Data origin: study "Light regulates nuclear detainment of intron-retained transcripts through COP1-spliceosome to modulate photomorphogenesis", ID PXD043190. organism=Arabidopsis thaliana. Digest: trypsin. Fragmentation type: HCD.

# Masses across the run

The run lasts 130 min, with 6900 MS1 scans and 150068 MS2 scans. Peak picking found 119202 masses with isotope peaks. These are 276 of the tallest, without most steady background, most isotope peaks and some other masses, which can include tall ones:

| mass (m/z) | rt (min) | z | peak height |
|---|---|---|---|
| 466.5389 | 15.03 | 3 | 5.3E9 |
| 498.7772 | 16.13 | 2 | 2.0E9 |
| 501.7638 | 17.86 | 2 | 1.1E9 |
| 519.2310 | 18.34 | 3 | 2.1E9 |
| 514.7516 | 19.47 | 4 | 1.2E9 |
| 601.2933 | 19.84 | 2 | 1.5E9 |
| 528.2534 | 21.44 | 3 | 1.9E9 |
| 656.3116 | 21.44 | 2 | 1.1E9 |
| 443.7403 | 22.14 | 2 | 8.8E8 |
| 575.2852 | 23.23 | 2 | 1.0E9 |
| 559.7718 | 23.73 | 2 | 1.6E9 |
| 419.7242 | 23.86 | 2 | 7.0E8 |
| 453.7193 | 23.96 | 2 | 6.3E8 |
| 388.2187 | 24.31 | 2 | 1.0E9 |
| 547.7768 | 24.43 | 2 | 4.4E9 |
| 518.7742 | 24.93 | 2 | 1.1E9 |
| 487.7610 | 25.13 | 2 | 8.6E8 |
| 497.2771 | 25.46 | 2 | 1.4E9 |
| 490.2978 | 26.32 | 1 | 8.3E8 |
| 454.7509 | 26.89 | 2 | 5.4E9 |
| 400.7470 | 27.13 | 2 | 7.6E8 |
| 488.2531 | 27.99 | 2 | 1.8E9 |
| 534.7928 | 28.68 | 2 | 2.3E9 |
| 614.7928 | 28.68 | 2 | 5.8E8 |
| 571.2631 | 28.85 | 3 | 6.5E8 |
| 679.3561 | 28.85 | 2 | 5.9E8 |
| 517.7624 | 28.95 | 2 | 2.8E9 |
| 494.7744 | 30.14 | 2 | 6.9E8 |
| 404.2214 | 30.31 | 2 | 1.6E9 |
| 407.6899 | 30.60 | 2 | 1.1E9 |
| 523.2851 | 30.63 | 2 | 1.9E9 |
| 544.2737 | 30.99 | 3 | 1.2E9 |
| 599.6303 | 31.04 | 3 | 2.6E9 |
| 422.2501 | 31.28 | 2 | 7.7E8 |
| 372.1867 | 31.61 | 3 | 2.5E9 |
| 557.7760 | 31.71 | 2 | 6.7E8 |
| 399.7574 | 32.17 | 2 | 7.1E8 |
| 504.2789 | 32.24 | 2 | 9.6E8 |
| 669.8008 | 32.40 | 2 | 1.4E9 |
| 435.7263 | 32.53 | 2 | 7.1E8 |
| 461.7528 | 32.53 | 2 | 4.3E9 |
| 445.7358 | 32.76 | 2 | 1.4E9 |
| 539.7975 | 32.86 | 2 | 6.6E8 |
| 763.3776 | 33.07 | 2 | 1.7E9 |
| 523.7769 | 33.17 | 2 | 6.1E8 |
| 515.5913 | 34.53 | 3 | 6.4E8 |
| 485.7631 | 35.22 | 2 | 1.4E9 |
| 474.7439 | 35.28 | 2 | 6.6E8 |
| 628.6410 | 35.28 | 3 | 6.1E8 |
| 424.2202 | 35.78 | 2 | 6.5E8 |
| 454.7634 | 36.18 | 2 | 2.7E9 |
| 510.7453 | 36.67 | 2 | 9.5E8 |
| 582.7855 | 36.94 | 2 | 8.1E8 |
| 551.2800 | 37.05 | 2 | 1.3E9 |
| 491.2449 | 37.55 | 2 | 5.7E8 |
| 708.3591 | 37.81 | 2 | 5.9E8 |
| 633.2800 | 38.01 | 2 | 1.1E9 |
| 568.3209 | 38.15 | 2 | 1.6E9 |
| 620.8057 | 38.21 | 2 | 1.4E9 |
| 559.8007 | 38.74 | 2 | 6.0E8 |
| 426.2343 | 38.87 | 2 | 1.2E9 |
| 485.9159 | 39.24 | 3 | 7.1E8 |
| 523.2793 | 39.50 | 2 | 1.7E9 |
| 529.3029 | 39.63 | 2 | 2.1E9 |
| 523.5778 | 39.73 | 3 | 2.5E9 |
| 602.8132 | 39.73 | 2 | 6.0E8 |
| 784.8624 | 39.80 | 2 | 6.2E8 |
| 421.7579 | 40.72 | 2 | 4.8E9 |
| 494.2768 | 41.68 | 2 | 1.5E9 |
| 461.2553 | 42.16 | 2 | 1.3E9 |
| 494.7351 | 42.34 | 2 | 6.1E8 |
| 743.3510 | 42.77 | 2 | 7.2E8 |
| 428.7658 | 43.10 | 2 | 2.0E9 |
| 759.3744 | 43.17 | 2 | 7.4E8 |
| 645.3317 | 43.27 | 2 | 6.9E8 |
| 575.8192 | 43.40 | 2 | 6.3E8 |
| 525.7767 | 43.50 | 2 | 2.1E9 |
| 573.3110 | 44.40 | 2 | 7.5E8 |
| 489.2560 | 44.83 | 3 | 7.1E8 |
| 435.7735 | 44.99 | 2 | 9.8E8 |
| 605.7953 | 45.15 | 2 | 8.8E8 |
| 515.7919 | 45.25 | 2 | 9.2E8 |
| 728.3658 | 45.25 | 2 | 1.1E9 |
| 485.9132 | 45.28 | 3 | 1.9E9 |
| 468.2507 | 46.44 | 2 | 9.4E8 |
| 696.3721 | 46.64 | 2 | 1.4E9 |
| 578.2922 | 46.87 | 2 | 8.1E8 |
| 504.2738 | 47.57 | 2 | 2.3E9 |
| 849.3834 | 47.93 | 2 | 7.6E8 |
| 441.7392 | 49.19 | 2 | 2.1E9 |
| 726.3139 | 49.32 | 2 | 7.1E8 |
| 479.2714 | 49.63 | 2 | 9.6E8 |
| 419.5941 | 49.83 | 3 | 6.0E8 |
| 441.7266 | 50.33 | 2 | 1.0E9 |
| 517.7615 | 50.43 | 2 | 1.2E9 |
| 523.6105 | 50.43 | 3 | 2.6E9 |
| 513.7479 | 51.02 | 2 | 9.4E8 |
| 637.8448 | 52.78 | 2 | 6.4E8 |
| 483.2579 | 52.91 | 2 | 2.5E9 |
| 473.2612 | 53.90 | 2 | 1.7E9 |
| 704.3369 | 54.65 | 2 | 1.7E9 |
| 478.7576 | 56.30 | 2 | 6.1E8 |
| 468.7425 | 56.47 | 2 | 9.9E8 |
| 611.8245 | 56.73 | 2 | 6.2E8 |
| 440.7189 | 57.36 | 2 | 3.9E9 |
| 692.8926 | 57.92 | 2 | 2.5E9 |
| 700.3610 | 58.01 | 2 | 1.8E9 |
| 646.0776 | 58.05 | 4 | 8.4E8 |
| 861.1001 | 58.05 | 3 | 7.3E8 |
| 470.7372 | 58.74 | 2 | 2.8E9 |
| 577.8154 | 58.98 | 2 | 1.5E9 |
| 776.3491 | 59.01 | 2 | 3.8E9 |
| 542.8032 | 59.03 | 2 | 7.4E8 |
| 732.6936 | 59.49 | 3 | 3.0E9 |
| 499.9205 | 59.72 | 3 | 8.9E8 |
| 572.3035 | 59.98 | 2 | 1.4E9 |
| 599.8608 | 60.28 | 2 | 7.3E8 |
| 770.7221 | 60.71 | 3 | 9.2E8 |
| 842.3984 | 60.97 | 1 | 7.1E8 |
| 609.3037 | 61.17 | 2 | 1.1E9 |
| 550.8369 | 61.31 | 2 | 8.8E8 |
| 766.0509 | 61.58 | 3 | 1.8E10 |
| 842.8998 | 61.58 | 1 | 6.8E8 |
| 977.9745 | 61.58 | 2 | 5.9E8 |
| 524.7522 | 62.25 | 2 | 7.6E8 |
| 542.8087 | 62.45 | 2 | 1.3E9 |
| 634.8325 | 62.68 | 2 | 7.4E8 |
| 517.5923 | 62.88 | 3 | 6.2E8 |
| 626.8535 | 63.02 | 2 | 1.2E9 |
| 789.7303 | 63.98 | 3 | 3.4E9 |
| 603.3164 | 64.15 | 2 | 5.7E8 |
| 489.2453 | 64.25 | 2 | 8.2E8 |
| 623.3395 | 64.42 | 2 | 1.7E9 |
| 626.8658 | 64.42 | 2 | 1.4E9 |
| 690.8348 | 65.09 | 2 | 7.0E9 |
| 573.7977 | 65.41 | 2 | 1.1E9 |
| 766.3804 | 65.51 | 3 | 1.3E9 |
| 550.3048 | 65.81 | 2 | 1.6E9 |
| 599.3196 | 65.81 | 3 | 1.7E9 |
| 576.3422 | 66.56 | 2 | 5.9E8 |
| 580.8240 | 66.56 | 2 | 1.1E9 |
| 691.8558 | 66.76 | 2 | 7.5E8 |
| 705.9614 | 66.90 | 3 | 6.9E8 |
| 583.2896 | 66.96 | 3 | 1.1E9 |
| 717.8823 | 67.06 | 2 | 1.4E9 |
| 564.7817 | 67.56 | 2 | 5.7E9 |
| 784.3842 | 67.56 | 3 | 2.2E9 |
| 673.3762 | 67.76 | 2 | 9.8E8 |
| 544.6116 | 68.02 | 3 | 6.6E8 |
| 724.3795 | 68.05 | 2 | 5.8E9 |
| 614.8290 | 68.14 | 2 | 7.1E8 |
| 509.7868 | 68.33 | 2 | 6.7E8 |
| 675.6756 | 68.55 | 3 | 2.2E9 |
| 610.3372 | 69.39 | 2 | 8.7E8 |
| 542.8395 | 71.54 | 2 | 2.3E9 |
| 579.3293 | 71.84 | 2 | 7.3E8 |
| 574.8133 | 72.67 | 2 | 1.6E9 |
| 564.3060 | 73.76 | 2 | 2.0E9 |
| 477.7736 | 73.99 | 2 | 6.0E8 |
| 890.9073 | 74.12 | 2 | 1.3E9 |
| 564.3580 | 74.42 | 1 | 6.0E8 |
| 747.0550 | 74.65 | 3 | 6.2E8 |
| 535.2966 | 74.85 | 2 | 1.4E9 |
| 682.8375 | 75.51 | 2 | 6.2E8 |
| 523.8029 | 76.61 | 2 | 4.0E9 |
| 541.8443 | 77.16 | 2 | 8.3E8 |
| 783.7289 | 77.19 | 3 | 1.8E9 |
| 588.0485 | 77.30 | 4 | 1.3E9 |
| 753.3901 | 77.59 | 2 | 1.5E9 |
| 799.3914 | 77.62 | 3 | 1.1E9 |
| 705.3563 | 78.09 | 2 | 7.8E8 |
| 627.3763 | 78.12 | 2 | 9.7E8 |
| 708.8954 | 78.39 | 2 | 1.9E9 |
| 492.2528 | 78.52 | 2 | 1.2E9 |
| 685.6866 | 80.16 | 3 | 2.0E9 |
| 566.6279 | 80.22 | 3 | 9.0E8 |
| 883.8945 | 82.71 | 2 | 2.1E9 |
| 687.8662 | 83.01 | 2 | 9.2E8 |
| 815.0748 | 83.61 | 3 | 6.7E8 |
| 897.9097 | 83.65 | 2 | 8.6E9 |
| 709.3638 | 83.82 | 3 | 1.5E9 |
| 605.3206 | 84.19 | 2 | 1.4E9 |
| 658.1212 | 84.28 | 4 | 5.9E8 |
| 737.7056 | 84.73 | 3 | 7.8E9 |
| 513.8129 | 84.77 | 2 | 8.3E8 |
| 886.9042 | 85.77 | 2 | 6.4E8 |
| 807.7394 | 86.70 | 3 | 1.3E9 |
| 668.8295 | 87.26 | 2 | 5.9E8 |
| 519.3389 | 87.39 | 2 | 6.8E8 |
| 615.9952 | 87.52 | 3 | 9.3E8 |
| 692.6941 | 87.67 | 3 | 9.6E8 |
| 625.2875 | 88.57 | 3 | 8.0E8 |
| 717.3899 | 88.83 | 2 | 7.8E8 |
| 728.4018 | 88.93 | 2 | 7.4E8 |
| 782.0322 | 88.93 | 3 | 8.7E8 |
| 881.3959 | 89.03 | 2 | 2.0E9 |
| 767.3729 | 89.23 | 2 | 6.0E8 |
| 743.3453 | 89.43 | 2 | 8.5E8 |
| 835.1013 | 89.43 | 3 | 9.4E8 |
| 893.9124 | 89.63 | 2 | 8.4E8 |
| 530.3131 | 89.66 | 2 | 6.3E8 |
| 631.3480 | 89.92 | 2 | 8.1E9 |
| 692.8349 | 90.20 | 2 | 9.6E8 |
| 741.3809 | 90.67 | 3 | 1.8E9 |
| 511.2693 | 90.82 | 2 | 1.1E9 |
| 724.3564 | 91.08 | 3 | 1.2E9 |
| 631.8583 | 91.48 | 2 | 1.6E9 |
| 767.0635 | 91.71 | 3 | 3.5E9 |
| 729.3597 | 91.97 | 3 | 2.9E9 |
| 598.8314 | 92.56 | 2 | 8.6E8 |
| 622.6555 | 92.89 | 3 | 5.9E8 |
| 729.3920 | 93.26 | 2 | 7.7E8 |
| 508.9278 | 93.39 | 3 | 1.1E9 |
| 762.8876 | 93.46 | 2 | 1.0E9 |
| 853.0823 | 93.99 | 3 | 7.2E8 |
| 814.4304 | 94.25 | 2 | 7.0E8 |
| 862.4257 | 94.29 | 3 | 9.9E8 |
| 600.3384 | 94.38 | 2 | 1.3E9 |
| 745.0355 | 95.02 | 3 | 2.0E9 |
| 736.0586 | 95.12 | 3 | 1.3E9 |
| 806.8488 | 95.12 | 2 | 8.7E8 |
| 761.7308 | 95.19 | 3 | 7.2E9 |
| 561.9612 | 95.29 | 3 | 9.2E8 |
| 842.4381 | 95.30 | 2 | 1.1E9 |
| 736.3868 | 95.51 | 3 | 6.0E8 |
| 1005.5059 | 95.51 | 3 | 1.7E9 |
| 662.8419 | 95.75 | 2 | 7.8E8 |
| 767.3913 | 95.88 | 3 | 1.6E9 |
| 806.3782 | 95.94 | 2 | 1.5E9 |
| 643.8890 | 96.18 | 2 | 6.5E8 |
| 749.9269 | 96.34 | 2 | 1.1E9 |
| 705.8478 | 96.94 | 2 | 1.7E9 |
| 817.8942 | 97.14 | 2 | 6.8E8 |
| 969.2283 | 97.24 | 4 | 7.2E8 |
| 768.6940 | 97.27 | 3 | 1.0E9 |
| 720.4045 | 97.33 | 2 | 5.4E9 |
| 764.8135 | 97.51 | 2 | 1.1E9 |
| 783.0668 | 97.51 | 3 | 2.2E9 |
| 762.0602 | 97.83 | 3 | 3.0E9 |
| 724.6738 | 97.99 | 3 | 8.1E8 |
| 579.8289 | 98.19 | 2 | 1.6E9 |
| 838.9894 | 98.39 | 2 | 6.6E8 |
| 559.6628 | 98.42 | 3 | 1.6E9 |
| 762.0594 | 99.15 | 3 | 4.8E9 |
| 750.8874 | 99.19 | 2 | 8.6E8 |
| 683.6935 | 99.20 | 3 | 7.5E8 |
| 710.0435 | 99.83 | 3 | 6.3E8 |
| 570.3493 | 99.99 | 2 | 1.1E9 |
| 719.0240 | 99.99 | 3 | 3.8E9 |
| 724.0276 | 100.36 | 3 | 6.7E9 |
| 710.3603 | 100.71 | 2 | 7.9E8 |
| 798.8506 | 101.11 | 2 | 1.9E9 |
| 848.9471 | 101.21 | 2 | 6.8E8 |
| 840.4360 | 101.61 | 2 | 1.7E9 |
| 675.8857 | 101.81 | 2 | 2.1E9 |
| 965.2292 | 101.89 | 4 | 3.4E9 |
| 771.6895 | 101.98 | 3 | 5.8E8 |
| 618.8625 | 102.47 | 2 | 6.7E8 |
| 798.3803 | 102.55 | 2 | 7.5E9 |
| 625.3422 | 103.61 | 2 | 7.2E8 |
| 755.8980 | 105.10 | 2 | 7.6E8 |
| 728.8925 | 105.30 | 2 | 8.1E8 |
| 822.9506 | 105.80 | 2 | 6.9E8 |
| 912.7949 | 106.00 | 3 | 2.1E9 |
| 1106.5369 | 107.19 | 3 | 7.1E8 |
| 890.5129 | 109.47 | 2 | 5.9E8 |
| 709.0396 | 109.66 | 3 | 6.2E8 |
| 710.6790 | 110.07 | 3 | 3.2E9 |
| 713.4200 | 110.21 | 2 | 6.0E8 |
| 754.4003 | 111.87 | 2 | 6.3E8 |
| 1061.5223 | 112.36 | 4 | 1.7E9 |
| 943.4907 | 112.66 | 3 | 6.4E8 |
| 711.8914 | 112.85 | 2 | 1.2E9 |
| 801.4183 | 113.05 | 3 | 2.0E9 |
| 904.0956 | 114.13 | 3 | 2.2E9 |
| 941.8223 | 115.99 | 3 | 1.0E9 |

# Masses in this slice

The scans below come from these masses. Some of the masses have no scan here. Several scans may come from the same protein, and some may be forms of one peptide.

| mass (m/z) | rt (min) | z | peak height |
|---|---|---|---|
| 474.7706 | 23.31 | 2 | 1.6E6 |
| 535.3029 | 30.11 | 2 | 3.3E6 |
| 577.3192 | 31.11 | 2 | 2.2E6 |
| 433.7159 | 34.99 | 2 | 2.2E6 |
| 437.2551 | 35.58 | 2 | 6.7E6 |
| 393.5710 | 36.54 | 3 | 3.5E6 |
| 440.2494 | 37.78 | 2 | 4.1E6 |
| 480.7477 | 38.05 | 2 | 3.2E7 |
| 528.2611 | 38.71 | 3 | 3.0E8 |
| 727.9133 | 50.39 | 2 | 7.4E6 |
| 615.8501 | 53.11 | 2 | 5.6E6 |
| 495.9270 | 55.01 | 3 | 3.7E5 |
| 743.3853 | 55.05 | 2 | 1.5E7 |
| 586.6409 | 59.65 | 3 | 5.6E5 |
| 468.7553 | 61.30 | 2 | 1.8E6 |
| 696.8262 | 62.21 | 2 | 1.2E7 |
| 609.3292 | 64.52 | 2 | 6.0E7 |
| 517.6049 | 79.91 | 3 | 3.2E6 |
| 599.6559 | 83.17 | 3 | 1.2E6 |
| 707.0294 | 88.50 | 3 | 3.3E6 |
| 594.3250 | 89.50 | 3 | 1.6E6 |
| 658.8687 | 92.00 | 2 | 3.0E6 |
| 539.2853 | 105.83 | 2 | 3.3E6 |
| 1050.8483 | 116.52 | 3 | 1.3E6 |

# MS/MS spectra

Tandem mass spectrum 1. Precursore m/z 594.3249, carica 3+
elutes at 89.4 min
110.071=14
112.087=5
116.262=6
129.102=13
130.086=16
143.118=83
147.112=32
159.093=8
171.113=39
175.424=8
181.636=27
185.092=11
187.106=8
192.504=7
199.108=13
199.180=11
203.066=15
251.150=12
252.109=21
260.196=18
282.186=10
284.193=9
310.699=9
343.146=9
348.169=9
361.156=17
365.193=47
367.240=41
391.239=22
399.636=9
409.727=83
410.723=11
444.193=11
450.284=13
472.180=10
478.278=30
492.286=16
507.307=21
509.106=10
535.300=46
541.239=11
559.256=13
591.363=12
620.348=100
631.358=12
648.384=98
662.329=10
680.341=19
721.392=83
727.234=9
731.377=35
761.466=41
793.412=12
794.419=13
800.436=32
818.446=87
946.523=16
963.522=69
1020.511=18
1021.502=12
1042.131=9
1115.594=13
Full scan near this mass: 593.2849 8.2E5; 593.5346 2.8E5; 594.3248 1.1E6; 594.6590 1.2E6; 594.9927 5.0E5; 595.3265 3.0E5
Hits:
#1 GLINHLISDPTGATMIK (99%)
From: Lycopene epsilon cyclase, chloroplastic (LUT2, Q38932)
Fragment annotation:
110.071  H immonium
129.102  y1-H2O
130.086  y1-NH3
143.118  a2
147.112  y1
171.113  b2
199.108  int PT
203.066  int SD
251.150  int HL
252.109  int NH
260.196  y2
284.193  b3
361.156  int GATM
365.193  int INH
391.239  y3
409.727  y8++
478.278  int LINH
492.286  y4
507.307  a5
535.300  b5
559.256  int PTGATM
620.348  y6
631.358  b6-NH3
648.384  b6
721.392  y7
761.466  b7
800.436  y8-H2O
818.446  y8
963.522  b9
1020.511  y10

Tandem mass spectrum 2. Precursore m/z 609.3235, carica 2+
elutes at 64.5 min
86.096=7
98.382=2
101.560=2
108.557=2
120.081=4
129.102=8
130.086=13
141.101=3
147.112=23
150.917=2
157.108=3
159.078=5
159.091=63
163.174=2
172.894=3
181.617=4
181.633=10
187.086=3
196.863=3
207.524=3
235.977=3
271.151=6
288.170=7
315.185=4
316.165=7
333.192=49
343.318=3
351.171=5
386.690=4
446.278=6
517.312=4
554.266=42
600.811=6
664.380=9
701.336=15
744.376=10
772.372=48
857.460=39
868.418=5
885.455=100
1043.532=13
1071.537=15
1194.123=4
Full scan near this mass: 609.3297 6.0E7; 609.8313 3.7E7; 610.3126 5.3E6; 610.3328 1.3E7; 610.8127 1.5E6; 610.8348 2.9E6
Hits:
#1 RNPADFALWK (99%)
From: Cysteine--tRNA ligase 2, cytoplasmic (At5g38830, B3LFA4)
Fragment annotation:
86.096  L/I immonium
120.081  F immonium
129.102  y1-H2O
130.086  y1-NH3
147.112  y1
159.091  W immonium
271.151  b2
316.165  y2-NH3
333.192  y2
351.171  b6++
386.690  b7++
446.278  y3
517.312  y4
554.266  b5
600.811  parent-NH3++
664.380  y5
701.336  b6
744.376  a7
772.372  b7
857.460  a8
885.455  b8
1043.532  y9-H2O
1071.537  b9

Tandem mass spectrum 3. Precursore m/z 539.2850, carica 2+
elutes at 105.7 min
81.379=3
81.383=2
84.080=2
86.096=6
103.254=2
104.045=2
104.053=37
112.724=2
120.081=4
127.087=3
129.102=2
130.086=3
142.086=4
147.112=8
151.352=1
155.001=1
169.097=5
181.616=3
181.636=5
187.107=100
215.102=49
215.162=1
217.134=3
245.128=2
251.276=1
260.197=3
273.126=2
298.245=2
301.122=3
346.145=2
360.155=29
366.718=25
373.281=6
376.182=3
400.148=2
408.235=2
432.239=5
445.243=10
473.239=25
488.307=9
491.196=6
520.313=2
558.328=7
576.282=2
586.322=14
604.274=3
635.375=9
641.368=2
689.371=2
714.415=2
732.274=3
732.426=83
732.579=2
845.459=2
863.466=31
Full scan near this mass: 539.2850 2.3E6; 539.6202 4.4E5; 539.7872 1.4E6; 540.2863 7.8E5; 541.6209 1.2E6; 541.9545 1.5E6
Hits:
#1 DVMPFDLLK (99%)
From: Lycopene epsilon cyclase, chloroplastic (LUT2, Q38932)
Fragment annotation:
84.080  K-NH3 immonium
86.096  L/I immonium
104.053  M immonium
120.081  F immonium
129.102  y1-H2O
130.086  y1-NH3
147.112  y1
187.107  a2
215.102  b2
217.134  int PF-CO
245.128  int PF
260.197  y2
346.145  b3
360.155  int PFD
366.718  y6++
373.281  y3
432.239  y7++
473.239  int PFDL
488.307  y4
491.196  int MPFD
586.322  int PFDLL
635.375  y5
714.415  y6-H2O
732.426  y6
845.459  y7-H2O
863.466  y7

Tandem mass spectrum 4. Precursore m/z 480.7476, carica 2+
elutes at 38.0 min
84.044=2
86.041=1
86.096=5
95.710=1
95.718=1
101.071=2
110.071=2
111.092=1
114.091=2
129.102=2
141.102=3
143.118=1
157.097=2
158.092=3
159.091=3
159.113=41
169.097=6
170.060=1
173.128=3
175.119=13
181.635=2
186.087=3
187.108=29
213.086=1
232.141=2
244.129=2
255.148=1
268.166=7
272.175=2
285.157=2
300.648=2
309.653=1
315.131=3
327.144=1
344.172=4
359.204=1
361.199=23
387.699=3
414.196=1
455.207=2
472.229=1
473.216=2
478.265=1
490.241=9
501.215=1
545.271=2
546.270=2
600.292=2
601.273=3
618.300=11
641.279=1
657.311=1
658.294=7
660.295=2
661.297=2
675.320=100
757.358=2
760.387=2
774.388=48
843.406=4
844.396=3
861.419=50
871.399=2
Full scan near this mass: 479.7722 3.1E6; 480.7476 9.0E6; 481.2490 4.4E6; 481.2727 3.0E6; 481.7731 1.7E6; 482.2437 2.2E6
Hits:
#1 VSVGQEWR (99%)
From: Ribulose bisphosphate carboxylase/oxygenase activase, chloroplastic (At1g73110, A0A5S9WTY3)
Fragment annotation:
84.044  E-H2O immonium
101.071  Q immonium
129.102  int VG-CO
157.097  int VG
158.092  y1-NH3
159.091  W immonium
159.113  a2
169.097  b2-H2O
175.119  y1
186.087  int GQ
187.108  b2
244.129  int SVG
268.166  b3-H2O
285.157  int VGQ
300.648  y4-H2O++
309.653  y4++
315.131  int GQE
344.172  y2-NH3
361.199  y2
387.699  y6++
414.196  int VGQE
472.229  y3-H2O
473.216  y3-NH3
490.241  y3
600.292  y4-H2O
601.273  y4-NH3
618.300  y4
657.311  y5-H2O
658.294  y5-NH3
675.320  y5
757.358  y6-NH3
774.388  y6
843.406  y7-H2O
844.396  y7-NH3
861.419  y7

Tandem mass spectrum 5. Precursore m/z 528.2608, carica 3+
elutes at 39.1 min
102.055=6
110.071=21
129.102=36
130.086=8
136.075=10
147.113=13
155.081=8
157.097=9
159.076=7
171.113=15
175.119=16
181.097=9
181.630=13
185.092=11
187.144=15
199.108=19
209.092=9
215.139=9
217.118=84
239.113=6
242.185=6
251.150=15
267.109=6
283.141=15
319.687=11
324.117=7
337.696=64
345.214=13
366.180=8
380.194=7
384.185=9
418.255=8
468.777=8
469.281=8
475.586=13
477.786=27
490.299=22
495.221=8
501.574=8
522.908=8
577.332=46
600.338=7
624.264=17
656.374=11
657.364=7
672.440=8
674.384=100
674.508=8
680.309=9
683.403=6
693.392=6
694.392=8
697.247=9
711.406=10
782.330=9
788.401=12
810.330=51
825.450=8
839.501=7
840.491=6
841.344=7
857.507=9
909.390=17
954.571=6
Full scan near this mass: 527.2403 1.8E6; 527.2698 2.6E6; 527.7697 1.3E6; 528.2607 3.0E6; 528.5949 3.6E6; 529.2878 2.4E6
Hits:
#1 LHEDEEGVPSTTLR (99%)
From: Cyclin-dependent kinase B2-1 (CDKB2-1, Q8LF80)
Fragment annotation:
102.055  E immonium
110.071  H immonium
129.102  int GV-CO
157.097  int GV
175.119  y1
185.092  int PS
187.144  int TL-CO
215.139  int TL
239.113  int HE-CO
251.150  b2
267.109  int HE
337.696  y6++
380.194  b3
490.299  y4
495.221  b4
577.332  y5
624.264  b5
656.374  y6-H2O
657.364  y6-NH3
674.384  y6
782.330  a7
810.330  b7
909.390  b8

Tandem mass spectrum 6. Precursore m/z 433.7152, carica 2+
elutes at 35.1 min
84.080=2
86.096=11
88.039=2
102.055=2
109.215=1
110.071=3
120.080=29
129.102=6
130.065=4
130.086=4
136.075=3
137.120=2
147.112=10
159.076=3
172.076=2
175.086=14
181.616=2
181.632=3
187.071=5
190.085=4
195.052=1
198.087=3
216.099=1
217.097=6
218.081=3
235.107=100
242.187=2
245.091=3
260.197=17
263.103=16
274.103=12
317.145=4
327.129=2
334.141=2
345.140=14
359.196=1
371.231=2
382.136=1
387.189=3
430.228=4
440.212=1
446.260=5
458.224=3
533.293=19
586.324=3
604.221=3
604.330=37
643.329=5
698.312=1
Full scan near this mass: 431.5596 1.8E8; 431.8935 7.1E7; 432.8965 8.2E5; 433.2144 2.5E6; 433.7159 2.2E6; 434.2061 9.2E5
Hits:
#1 DFASGEIK (95%)
From: Solanesyl diphosphate synthase 1, chloroplastic (SPS1, Q8S948) (or a close relative)
Fragment annotation:
84.080  K-NH3 immonium
86.096  L/I immonium
88.039  a1
102.055  E immonium
120.080  F immonium
129.102  y1-H2O
130.086  y1-NH3
147.112  y1
159.076  int AS
187.071  int GE
198.087  int ASG-H2O
216.099  int ASG
235.107  a2
242.187  y2-H2O
245.091  b2-H2O
260.197  y2
263.103  b2
274.103  int SGE
334.141  b3
345.140  int ASGE
371.231  y3-H2O
387.189  int SGEI
446.260  y4
533.293  y5
586.324  y6-H2O
604.330  y6

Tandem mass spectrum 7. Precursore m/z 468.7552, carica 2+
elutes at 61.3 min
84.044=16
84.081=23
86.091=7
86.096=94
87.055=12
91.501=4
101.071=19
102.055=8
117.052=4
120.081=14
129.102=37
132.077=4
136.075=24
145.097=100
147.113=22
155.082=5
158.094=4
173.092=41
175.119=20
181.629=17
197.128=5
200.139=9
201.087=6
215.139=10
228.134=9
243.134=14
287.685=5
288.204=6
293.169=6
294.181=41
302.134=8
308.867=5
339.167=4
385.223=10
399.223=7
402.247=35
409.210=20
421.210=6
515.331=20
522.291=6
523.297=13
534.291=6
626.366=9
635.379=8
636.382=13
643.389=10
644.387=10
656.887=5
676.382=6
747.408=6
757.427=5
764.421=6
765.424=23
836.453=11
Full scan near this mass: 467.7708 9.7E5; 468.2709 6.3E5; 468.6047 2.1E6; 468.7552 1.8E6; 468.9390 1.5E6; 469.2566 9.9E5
Hits:
#1 TAELIDFK (99%)
From: Cystathionine gamma-synthase 1, chloroplastic (CGS1, P55217)
Fragment annotation:
84.044  E-H2O immonium
84.081  K-NH3 immonium
86.096  L/I immonium
102.055  E immonium
120.081  F immonium
129.102  y1-H2O
145.097  a2
147.113  y1
155.082  b2-H2O
173.092  b2
201.087  int AE
215.139  int EL-CO
243.134  int EL
294.181  y2
302.134  b3
409.210  y3
522.291  y4
635.379  y5
764.421  y6
Likely interfering peptide: YKELINQLNIR (3+), giving y1 175.119, y2 288.204, y3 402.247, b3 421.210, y4 515.331, b4 534.291, y5 643.389, y6 757.427

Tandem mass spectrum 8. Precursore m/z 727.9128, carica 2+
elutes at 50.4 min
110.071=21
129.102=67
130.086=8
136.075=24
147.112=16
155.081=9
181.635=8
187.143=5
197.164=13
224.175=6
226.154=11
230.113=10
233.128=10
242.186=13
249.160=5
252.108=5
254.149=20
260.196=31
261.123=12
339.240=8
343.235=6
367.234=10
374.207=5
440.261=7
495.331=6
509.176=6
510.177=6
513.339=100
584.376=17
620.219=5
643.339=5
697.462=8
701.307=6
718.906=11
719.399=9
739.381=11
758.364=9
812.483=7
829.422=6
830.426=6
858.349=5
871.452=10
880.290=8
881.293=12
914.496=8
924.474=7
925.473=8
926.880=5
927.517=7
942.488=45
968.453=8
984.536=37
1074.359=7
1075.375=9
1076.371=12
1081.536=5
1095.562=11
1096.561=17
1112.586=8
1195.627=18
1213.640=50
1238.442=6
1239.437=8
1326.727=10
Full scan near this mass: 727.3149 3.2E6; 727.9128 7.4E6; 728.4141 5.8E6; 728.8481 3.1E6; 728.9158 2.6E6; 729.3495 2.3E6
Hits: unidentified

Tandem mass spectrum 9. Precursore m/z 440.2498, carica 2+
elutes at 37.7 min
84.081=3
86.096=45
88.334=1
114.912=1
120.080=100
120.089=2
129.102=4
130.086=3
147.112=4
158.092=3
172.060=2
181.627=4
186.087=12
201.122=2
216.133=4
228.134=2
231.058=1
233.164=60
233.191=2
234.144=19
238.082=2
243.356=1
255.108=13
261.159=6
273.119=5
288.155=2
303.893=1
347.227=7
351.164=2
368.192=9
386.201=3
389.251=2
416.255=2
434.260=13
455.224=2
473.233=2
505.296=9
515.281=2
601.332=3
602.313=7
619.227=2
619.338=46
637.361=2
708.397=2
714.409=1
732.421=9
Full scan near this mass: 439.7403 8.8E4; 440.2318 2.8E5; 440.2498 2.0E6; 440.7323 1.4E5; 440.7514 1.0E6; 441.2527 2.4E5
Hits:
#1 FINASLSK (99%)
From: Cysteine--tRNA ligase 2, cytoplasmic (At5g38830, B3LFA4)
Fragment annotation:
84.081  K-NH3 immonium
86.096  L/I immonium
120.080  F immonium
129.102  y1-H2O
130.086  y1-NH3
147.112  y1
158.092  int NA-CO
186.087  int NA
201.122  int SL
216.133  y2-H2O
228.134  int IN
233.164  a2
234.144  y2
255.108  int NAS-H2O
261.159  b2
273.119  int NAS
288.155  int SLS
347.227  y3
386.201  int INAS
434.260  y4
505.296  y5
601.332  y6-H2O
602.313  y6-NH3
619.338  y6
714.409  y7-H2O
732.421  y7

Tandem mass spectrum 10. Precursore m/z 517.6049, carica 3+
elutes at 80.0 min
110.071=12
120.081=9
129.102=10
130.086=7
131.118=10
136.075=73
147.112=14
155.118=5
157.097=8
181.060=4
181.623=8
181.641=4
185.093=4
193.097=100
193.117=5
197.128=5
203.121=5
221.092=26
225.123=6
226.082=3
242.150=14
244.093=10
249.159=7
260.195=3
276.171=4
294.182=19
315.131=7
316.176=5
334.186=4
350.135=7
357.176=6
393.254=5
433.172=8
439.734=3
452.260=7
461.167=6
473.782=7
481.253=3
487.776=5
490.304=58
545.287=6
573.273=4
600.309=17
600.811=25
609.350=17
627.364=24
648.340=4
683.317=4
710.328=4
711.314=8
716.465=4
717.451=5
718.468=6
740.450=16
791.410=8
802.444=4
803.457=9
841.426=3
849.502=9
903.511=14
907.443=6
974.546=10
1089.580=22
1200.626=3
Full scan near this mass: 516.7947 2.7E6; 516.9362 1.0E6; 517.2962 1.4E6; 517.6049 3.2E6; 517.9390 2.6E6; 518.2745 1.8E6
Hits:
#1 GYLQDAYIHPVFK (99%)
From: Hyperosmolality-gated Ca2+ permeable channel 1.1 (OSCA1, Q9XEA1)
Fragment annotation:
110.071  H immonium
120.081  F immonium
129.102  y1-H2O
130.086  y1-NH3
136.075  Y immonium
147.112  y1
193.097  a2
197.128  y3++
221.092  b2
242.150  int LQ
244.093  int QD
276.171  y2-H2O
294.182  y2
315.131  int QDA
334.186  int HPV
350.135  int DAY
357.176  int LQD
393.254  y3
452.260  y7++
487.776  y8++
490.304  y4
545.287  y9++
600.309  y10-H2O++
600.811  y10-NH3++
627.364  y5
740.450  y6
903.511  y7
974.546  y8
1089.580  y9
1200.626  y10-NH3

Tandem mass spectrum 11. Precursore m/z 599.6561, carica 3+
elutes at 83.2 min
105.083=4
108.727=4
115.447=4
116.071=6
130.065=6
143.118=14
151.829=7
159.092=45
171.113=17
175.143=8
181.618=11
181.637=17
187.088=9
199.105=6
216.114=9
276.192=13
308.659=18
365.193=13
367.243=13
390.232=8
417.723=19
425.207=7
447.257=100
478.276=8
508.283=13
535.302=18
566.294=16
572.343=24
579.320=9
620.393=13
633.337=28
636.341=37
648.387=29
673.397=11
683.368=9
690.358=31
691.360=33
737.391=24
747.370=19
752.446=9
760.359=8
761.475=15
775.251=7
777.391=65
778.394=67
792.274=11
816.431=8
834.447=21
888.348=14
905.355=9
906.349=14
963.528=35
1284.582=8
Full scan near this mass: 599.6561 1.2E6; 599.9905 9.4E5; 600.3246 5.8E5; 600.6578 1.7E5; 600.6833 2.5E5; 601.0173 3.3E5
Against scan 1, this peptide measures about 15.99 Da heavier. Shared peaks include scan 1's b2, b5, b6, b7 and b9. Moved by the same mass, divided by the ion's charge: that scan's y4 to 508.283, y6 to 636.341, y7 to 737.391, y8 to 834.447, y8++ to 417.723.
Hits:
#1 GLINHLISDPTGATM[+15.9949]IK (99%)
From: Lycopene epsilon cyclase, chloroplastic (LUT2, Q38932)
Fragment annotation:
143.118  a2
171.113  b2
365.193  int INH
417.723  y8++
478.276  int LINH
508.283  y4
535.302  b5
566.294  y11-H2O++
572.343  y6-CH4SO
579.320  y5
620.393  a6
636.341  y6
648.387  b6
691.360  y13-H2O++
737.391  y7
761.475  b7
816.431  y8-H2O
834.447  y8
963.528  b9

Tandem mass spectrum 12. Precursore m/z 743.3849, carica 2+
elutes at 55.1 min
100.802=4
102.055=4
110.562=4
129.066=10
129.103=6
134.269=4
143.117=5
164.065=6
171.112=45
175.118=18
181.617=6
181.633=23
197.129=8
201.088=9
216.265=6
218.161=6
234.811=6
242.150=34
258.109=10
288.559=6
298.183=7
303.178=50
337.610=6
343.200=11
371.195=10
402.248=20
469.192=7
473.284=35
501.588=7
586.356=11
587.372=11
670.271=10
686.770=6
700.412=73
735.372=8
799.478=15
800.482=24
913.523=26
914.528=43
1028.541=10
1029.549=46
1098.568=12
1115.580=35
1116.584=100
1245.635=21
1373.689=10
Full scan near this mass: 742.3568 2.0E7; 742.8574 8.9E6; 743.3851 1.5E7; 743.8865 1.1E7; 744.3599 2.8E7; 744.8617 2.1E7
Hits:
#1 LGAESDNVNIAVGAR (99%)
From: Ribulose bisphosphate carboxylase/oxygenase activase, chloroplastic (At1g73110, A0A5S9WTY3)
Fragment annotation:
102.055  E immonium
129.066  int GA
143.117  a2
171.112  b2
175.118  y1
201.088  int AE
242.150  b3
258.109  int GAE
303.178  y3
343.200  a4
371.195  b4
402.248  y4
473.284  y5
670.271  b7-NH3
700.412  y7
799.478  y8
913.523  y9
1028.541  y10
1098.568  y11-NH3
1115.580  y11

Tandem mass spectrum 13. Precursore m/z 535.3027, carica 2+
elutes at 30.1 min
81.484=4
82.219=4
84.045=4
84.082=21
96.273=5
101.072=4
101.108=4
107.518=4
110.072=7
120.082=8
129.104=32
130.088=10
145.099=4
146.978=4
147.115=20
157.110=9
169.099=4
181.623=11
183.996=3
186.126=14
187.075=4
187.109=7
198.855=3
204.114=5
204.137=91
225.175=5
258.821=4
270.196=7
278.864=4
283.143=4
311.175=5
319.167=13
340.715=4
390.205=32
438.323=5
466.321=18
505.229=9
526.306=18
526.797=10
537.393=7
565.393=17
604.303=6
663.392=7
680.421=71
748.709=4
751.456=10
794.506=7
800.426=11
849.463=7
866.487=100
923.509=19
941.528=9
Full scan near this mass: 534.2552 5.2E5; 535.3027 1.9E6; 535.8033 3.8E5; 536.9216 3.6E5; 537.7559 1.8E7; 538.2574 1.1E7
Hits:
#1 RLPVVDADGK (99%)
From: CBS domain-containing protein CBSX2, chloroplastic (CBSX2, Q9C5D0)
Fragment annotation:
84.082  K-NH3 immonium
101.108  K immonium
129.104  y1-H2O
130.088  y1-NH3
147.115  y1
186.126  y2-H2O
187.075  int DA
187.109  y2-NH3
204.137  y2
270.196  b2
319.167  y3
340.715  b6++
390.205  y4
438.323  a4
466.321  b4
505.229  y5
526.306  parent-H2O++
526.797  parent-NH3++
537.393  a5
565.393  b5
604.303  y6
663.392  b6-NH3
680.421  b6
751.456  b7
800.426  y8
849.463  b8-NH3
866.487  b8
923.509  b9

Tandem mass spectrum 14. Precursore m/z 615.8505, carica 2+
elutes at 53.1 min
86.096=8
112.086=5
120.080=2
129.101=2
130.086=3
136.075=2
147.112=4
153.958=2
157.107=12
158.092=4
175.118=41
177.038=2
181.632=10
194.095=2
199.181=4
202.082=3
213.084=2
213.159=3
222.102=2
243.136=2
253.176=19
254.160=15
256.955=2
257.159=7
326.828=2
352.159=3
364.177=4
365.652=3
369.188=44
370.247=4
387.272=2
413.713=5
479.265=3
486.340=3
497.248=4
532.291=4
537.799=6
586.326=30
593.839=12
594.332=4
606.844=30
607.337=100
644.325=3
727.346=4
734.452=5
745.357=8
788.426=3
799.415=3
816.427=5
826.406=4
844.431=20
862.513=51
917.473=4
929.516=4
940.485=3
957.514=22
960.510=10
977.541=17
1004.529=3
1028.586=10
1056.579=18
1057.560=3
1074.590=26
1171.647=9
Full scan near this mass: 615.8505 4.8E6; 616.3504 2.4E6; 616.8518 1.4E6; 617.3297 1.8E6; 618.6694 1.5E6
Hits:
#1 RPDQFTVLVR (99%)
From: Hyperosmolality-gated Ca2+ permeable channel 1.1 (OSCA1, Q9XEA1) (or a close relative)
Fragment annotation:
86.096  L/I immonium
112.086  R-NH3 immonium
120.080  F immonium
157.107  y1-H2O
158.092  y1-NH3
175.118  y1
213.159  int VL
254.160  b2
257.159  y2-NH3
352.159  b3-NH3
364.177  b6-H2O++
369.188  b3
370.247  y3-NH3
387.272  y3
413.713  b7-H2O++
479.265  b8++
486.340  y4
497.248  b4
537.799  y9++
606.844  parent-H2O++
607.337  parent-NH3++
644.325  b5
727.346  b6-H2O
734.452  y6
745.357  b6
826.406  b7-H2O
844.431  b7
862.513  y7
929.516  a8
940.485  b8-NH3
957.514  b8
960.510  y8-NH3
977.541  y8
1028.586  a9
1056.579  b9
1057.560  y9-NH3
1074.590  y9

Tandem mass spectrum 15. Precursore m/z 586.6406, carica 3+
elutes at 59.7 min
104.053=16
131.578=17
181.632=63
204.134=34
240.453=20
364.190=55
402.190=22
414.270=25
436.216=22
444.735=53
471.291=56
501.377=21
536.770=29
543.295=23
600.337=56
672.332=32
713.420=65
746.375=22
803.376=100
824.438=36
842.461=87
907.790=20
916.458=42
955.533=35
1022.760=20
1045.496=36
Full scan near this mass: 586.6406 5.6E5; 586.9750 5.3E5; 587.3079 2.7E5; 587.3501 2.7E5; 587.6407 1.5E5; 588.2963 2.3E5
Hits:
#1 RKEEEMIELEGPLGK (99%)
From: Anaphase-promoting complex subunit 8 (APC8, Q9STS3)
Fragment annotation:
104.053  M immonium
204.134  y2
402.190  b6++
414.270  y4
471.291  y5
543.295  b4
600.337  y6
672.332  b5
713.420  y7
803.376  b6
824.438  y8-H2O
842.461  y8
916.458  b7
955.533  y9
1045.496  b8

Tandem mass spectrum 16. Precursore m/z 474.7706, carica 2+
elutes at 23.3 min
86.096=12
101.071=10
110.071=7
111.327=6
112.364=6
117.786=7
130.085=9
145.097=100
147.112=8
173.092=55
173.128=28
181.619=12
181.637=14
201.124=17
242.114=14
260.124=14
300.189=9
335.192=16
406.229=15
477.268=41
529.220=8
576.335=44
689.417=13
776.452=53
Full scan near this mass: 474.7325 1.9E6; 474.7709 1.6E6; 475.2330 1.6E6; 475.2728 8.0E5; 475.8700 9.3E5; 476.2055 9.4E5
Hits:
#1 TASLVAASTK (99%)
From: Solanesyl diphosphate synthase 1, chloroplastic (SPS1, Q8S948) (or a close relative)
Fragment annotation:
86.096  L/I immonium
130.085  y1-NH3
145.097  a2
147.112  y1
173.092  b2
173.128  int SL-CO
201.124  int SL
242.114  b3-H2O
260.124  b3
300.189  int SLV
335.192  y3
406.229  y4
477.268  y5
576.335  y6
689.417  y7
776.452  y8

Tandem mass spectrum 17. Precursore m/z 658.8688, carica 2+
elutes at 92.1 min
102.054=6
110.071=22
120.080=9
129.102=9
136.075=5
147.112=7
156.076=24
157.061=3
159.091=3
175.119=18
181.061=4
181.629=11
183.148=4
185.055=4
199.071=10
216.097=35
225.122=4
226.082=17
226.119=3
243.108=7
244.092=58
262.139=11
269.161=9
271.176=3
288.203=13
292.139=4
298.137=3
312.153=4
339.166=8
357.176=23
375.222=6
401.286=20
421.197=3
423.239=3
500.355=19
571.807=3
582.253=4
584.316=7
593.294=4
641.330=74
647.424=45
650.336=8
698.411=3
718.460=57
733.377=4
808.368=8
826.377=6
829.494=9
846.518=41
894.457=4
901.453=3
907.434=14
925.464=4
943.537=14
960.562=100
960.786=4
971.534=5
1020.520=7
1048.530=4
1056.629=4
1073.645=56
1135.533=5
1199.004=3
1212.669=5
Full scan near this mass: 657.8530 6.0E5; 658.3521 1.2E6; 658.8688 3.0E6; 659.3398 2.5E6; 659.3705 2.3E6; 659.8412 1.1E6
Hits:
#1 NELNQAFVILR (99%)
From: Reticulon-like protein B5 (RTNLB5, O82352) (or a close relative)
Fragment annotation:
102.054  E immonium
120.080  F immonium
175.119  y1
216.097  a2
226.082  b2-H2O
243.108  int NQ
244.092  b2
271.176  y2-NH3
288.203  y2
339.166  b3-H2O
357.176  b3
401.286  y3
500.355  y4
582.253  b5-NH3
647.424  y5
718.460  y6
829.494  y7-NH3
846.518  y7
943.537  y8-NH3
960.562  y8
1073.645  y9

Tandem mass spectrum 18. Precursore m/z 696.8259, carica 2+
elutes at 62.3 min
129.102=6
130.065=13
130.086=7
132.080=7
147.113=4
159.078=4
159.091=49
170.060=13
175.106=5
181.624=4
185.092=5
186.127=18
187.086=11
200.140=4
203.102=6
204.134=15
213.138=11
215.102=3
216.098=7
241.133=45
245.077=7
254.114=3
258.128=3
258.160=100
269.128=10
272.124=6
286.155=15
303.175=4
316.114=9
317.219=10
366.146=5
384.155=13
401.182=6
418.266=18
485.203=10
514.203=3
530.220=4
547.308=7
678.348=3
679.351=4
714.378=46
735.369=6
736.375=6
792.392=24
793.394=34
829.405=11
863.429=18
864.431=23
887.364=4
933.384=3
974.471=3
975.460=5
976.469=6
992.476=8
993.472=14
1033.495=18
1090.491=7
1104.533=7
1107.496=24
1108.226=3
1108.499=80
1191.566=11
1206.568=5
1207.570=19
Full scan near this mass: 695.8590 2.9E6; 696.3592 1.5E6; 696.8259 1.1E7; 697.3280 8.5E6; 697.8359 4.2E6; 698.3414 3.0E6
Hits:
#1 WVDEAGGMETLGK (99%)
From: Ribulose bisphosphate carboxylase/oxygenase activase, chloroplastic (At1g73110, A0A5S9WTY3)
Fragment annotation:
129.102  y1-H2O
130.086  y1-NH3
147.113  y1
159.091  W immonium
204.134  y2
258.160  a2
286.155  b2
316.114  int DEA
317.219  y3
401.182  b3
418.266  y4
530.220  b4
547.308  y5
678.348  y6
735.369  y7
792.392  y8
863.429  y9
992.476  y10
1107.496  y11
1206.568  y12

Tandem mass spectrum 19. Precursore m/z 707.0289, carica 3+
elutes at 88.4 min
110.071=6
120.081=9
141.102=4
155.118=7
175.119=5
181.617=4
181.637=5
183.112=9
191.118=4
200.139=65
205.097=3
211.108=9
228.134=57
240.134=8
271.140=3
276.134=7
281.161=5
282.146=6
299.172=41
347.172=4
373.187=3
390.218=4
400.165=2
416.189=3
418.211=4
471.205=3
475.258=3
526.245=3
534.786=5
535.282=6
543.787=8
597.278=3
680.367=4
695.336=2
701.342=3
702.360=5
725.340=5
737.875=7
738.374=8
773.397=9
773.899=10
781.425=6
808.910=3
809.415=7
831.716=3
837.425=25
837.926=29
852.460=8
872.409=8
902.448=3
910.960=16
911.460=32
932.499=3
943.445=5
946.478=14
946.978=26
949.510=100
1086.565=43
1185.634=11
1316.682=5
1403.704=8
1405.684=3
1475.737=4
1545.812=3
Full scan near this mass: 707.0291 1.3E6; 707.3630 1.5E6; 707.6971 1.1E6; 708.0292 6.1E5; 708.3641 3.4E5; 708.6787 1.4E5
Hits:
#1 NLAFGAAASMVHPATGYSVVR (99%)
From: Lycopene epsilon cyclase, chloroplastic (LUT2, Q38932)
Fragment annotation:
110.071  H immonium
120.081  F immonium
175.119  y1
200.139  a2
205.097  int FG
211.108  b2-NH3
228.134  b2
271.140  int GAAA
276.134  int AFG
281.161  b3-H2O
282.146  b3-NH3
299.172  b3
347.172  int AFGA
475.258  y9++
534.786  y10-H2O++
535.282  y10-NH3++
543.787  y10++
680.367  y6
702.360  y13++
737.875  y14++
738.374  y14++ isotope
773.397  y15++
773.899  y15++ isotope
781.425  y7
808.910  y16++
837.425  y17++
837.926  y17++ isotope
852.460  y8
902.448  y18-NH3++
910.960  y18++
911.460  y18++ isotope
946.478  y19++
946.978  y19++ isotope
949.510  y9
1086.565  y10
1185.634  y11
1316.682  y12
1403.704  y13

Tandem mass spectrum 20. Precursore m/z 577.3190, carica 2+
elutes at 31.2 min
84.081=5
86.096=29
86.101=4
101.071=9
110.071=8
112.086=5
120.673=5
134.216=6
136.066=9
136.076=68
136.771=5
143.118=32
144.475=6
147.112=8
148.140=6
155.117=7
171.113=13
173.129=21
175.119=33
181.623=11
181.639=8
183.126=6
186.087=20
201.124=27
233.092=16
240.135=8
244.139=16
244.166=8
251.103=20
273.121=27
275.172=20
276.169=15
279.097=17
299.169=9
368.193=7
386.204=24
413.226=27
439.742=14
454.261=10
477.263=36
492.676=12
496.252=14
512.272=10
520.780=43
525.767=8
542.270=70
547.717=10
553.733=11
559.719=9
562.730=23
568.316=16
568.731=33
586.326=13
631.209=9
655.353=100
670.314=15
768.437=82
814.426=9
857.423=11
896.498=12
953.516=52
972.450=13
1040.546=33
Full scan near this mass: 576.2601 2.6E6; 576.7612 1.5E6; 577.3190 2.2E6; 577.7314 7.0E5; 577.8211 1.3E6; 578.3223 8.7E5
Hits:
#1 LSGQLLEHTR (99%)
From: Cysteine--tRNA ligase 2, cytoplasmic (At5g38830, B3LFA4)
Fragment annotation:
86.096  L/I immonium
101.071  Q immonium
110.071  H immonium
112.086  R-NH3 immonium
173.129  a2
175.119  y1
186.087  int GQ
201.124  b2
240.135  b3-H2O
273.121  int SGQ
276.169  y2
299.169  int GQL
368.193  b4-H2O
386.204  b4
413.226  y3
439.742  b8++
477.263  y8++
512.272  y9-NH3++
520.780  y9++
542.270  y4
568.316  parent-H2O++
655.353  y5
768.437  y6
896.498  y7
953.516  y8
1040.546  y9

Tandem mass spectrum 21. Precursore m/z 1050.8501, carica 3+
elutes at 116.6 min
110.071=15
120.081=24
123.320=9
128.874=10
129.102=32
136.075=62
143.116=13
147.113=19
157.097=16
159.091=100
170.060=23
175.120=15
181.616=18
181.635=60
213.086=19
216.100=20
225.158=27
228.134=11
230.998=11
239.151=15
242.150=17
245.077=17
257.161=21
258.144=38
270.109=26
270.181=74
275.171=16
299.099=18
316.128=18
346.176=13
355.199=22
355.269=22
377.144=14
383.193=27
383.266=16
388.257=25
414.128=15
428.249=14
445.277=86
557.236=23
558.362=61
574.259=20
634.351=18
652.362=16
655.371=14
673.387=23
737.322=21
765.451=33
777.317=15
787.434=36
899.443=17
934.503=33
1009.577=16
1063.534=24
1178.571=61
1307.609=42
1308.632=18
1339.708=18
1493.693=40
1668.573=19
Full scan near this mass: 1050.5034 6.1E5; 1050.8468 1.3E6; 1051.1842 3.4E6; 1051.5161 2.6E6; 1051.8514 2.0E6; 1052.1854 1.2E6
Hits:
#1 VGLIGPDLPFTNNYGVWEDEFNDLGLQK (99%)
From: Lycopene epsilon cyclase, chloroplastic (LUT2, Q38932)
Fragment annotation:
120.081  F immonium
129.102  a2
136.075  Y immonium
147.113  y1
157.097  b2
159.091  W immonium
213.086  int PD
216.100  int TN
242.150  int LQ
245.077  int ED
257.161  y2-H2O
258.144  y2-NH3
270.109  int GPD
270.181  b3
275.171  y2
316.128  int WE
346.176  int PFT
355.269  a4
377.144  int FND
383.193  int IGPD
383.266  b4
388.257  y3
428.249  y4-NH3
445.277  y4
558.362  y5
574.259  int PFTNN
634.351  b7-H2O
652.362  b7
655.371  y6-H2O
673.387  y6
737.322  int PFTNNY
765.451  b8
787.434  y7
934.503  y8
1009.577  b10
1063.534  y9
1178.571  y10
1307.609  y11
1493.693  y12

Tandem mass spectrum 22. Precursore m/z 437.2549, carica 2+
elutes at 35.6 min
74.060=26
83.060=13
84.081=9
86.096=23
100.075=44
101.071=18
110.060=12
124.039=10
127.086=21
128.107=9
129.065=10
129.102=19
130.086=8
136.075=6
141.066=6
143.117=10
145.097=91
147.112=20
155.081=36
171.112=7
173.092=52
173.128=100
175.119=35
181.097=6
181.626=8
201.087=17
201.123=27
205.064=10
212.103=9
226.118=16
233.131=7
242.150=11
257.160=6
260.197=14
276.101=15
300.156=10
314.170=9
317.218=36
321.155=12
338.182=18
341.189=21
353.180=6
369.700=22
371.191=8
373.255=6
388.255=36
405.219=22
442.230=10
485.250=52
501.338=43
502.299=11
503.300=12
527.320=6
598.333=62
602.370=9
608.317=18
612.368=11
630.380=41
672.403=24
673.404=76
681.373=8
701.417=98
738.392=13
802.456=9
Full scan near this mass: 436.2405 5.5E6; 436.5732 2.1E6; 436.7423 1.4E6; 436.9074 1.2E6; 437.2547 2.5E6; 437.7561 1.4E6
Hits:
#1 ATAELAGLK (99%)
From: Solanesyl diphosphate synthase 1, chloroplastic (SPS1, Q8S948) (or a close relative)
Fragment annotation:
74.060  T immonium
84.081  K-NH3 immonium
86.096  L/I immonium
129.102  y1-H2O
130.086  y1-NH3
145.097  a2
147.112  y1
155.081  b2-H2O
173.092  b2
226.118  b3-H2O
242.150  int LAG
260.197  y2
314.170  int AEL
317.218  y3
371.191  int ELAG
388.255  y4
501.338  y5
612.368  y6-H2O
630.380  y6
701.417  y7

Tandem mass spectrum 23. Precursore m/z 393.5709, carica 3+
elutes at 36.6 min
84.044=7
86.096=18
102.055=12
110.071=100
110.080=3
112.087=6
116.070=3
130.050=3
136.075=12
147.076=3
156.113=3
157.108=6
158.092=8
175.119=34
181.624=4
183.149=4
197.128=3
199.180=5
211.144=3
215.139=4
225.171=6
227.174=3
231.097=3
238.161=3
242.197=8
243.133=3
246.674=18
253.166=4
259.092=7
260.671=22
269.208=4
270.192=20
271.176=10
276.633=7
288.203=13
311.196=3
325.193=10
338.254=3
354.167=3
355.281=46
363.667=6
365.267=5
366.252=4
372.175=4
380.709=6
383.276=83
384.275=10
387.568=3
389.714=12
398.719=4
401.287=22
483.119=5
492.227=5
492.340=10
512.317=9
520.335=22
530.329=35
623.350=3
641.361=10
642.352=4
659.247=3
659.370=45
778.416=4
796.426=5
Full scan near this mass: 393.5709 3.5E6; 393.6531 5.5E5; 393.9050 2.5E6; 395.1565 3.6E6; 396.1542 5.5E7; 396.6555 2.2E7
Hits:
#1 RLLHEELLR (99%)
From: Lycopene epsilon cyclase, chloroplastic (LUT2, Q38932)
Fragment annotation:
84.044  E-H2O immonium
86.096  L/I immonium
102.055  E immonium
110.071  H immonium
112.087  R-NH3 immonium
157.108  y1-H2O
158.092  y1-NH3
175.119  y1
199.180  int LL-CO
215.139  int EL-CO
227.174  int LL
231.097  int EE-CO
242.197  a2
243.133  int EL
253.166  b2-NH3
259.092  int EE
260.671  b4++
270.192  b2
271.176  y2-NH3
288.203  y2
325.193  b5++
354.167  int EEL-H2O
355.281  a3
365.267  b3-H2O
366.252  b3-NH3
372.175  int EEL
380.709  b6-H2O++
383.276  b3
387.568  parent-H2O+++
389.714  b6++
398.719  y6++
401.287  y3
492.340  a4
512.317  y4-H2O
520.335  b4
530.329  y4
641.361  y5-H2O
659.370  y5
778.416  b6
796.426  y6

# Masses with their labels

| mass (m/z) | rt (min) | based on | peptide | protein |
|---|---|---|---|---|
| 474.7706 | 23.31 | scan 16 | TASLVAASTK | SPS1 (or a close relative) |
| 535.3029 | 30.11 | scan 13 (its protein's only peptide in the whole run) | RLPVVDADGK | CBSX2 (rests on one peptide) |
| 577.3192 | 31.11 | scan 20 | LSGQLLEHTR | At5g38830 |
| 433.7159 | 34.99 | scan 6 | DFASGEIK | SPS1 (or a close relative) |
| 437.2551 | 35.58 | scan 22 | ATAELAGLK | SPS1 (or a close relative) |
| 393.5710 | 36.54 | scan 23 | RLLHEELLR | LUT2 |
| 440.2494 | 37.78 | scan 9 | FINASLSK | At5g38830 |
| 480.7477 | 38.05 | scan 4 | VSVGQEWR | Ribulose bisphosphate carboxylase/oxygenase activase, chloroplastic (A0A5S9WTY3) |
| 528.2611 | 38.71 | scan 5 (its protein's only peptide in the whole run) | LHEDEEGVPSTTLR | CDKB2-1 (rests on one peptide) |
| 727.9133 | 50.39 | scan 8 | unassigned | - |
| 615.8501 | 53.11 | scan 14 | RPDQFTVLVR | OSCA1 (or a close relative) |
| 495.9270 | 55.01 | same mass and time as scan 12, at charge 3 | LGAESDNVNIAVGAR | Ribulose bisphosphate carboxylase/oxygenase activase, chloroplastic (A0A5S9WTY3) |
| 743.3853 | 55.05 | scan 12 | LGAESDNVNIAVGAR | Ribulose bisphosphate carboxylase/oxygenase activase, chloroplastic (A0A5S9WTY3) |
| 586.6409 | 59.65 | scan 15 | RKEEEMIELEGPLGK | APC8 |
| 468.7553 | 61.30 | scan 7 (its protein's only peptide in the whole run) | TAELIDFK | CGS1 (rests on one peptide) |
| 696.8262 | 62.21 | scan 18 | WVDEAGGMETLGK | Ribulose bisphosphate carboxylase/oxygenase activase, chloroplastic (A0A5S9WTY3) |
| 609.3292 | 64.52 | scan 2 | RNPADFALWK | At5g38830 |
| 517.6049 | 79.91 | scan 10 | GYLQDAYIHPVFK | OSCA1 |
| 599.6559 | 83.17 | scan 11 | GLINHLISDPTGATM[+15.9949]IK | LUT2 |
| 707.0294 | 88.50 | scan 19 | NLAFGAAASMVHPATGYSVVR | LUT2 |
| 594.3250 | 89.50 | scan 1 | GLINHLISDPTGATMIK | LUT2 |
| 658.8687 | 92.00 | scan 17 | NELNQAFVILR | RTNLB5 (or a close relative) |
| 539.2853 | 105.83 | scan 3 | DVMPFDLLK | LUT2 |
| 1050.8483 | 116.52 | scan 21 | VGLIGPDLPFTNNYGVWEDEFNDLGLQK | LUT2 |

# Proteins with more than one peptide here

- Scans 1, 3, 11, 19, 21 and 23: 5 peptides of Lycopene epsilon cyclase, chloroplastic (LUT2, Q38932). These scans cover residues 134-161, 192-200, 328-336, 374-394 and 503-519 of its 524 residues.
- Scans 2, 9 and 20: 3 peptides of Cysteine--tRNA ligase 2, cytoplasmic (At5g38830, B3LFA4). These scans cover residues 160-169, 181-190 and 390-397 of its 511 residues.
- Scans 4, 12 and 18: 3 peptides of Ribulose bisphosphate carboxylase/oxygenase activase, chloroplastic (At1g73110, A0A5S9WTY3). These scans cover residues 84-98, 270-277 and 367-379 of its 432 residues.
- Scans 6, 16 and 22: 3 peptides of Solanesyl diphosphate synthase 1, chloroplastic (SPS1, Q8S948). These scans cover residues 139-147, 228-235 and 258-267 of its 406 residues. Each could also come from a close relative.
- Scans 10 and 14: 2 peptides of Hyperosmolality-gated Ca2+ permeable channel 1.1 (OSCA1, Q9XEA1). These scans cover residues 198-207 and 707-719 of its 772 residues. 1 of the peptides could also come from a close relative.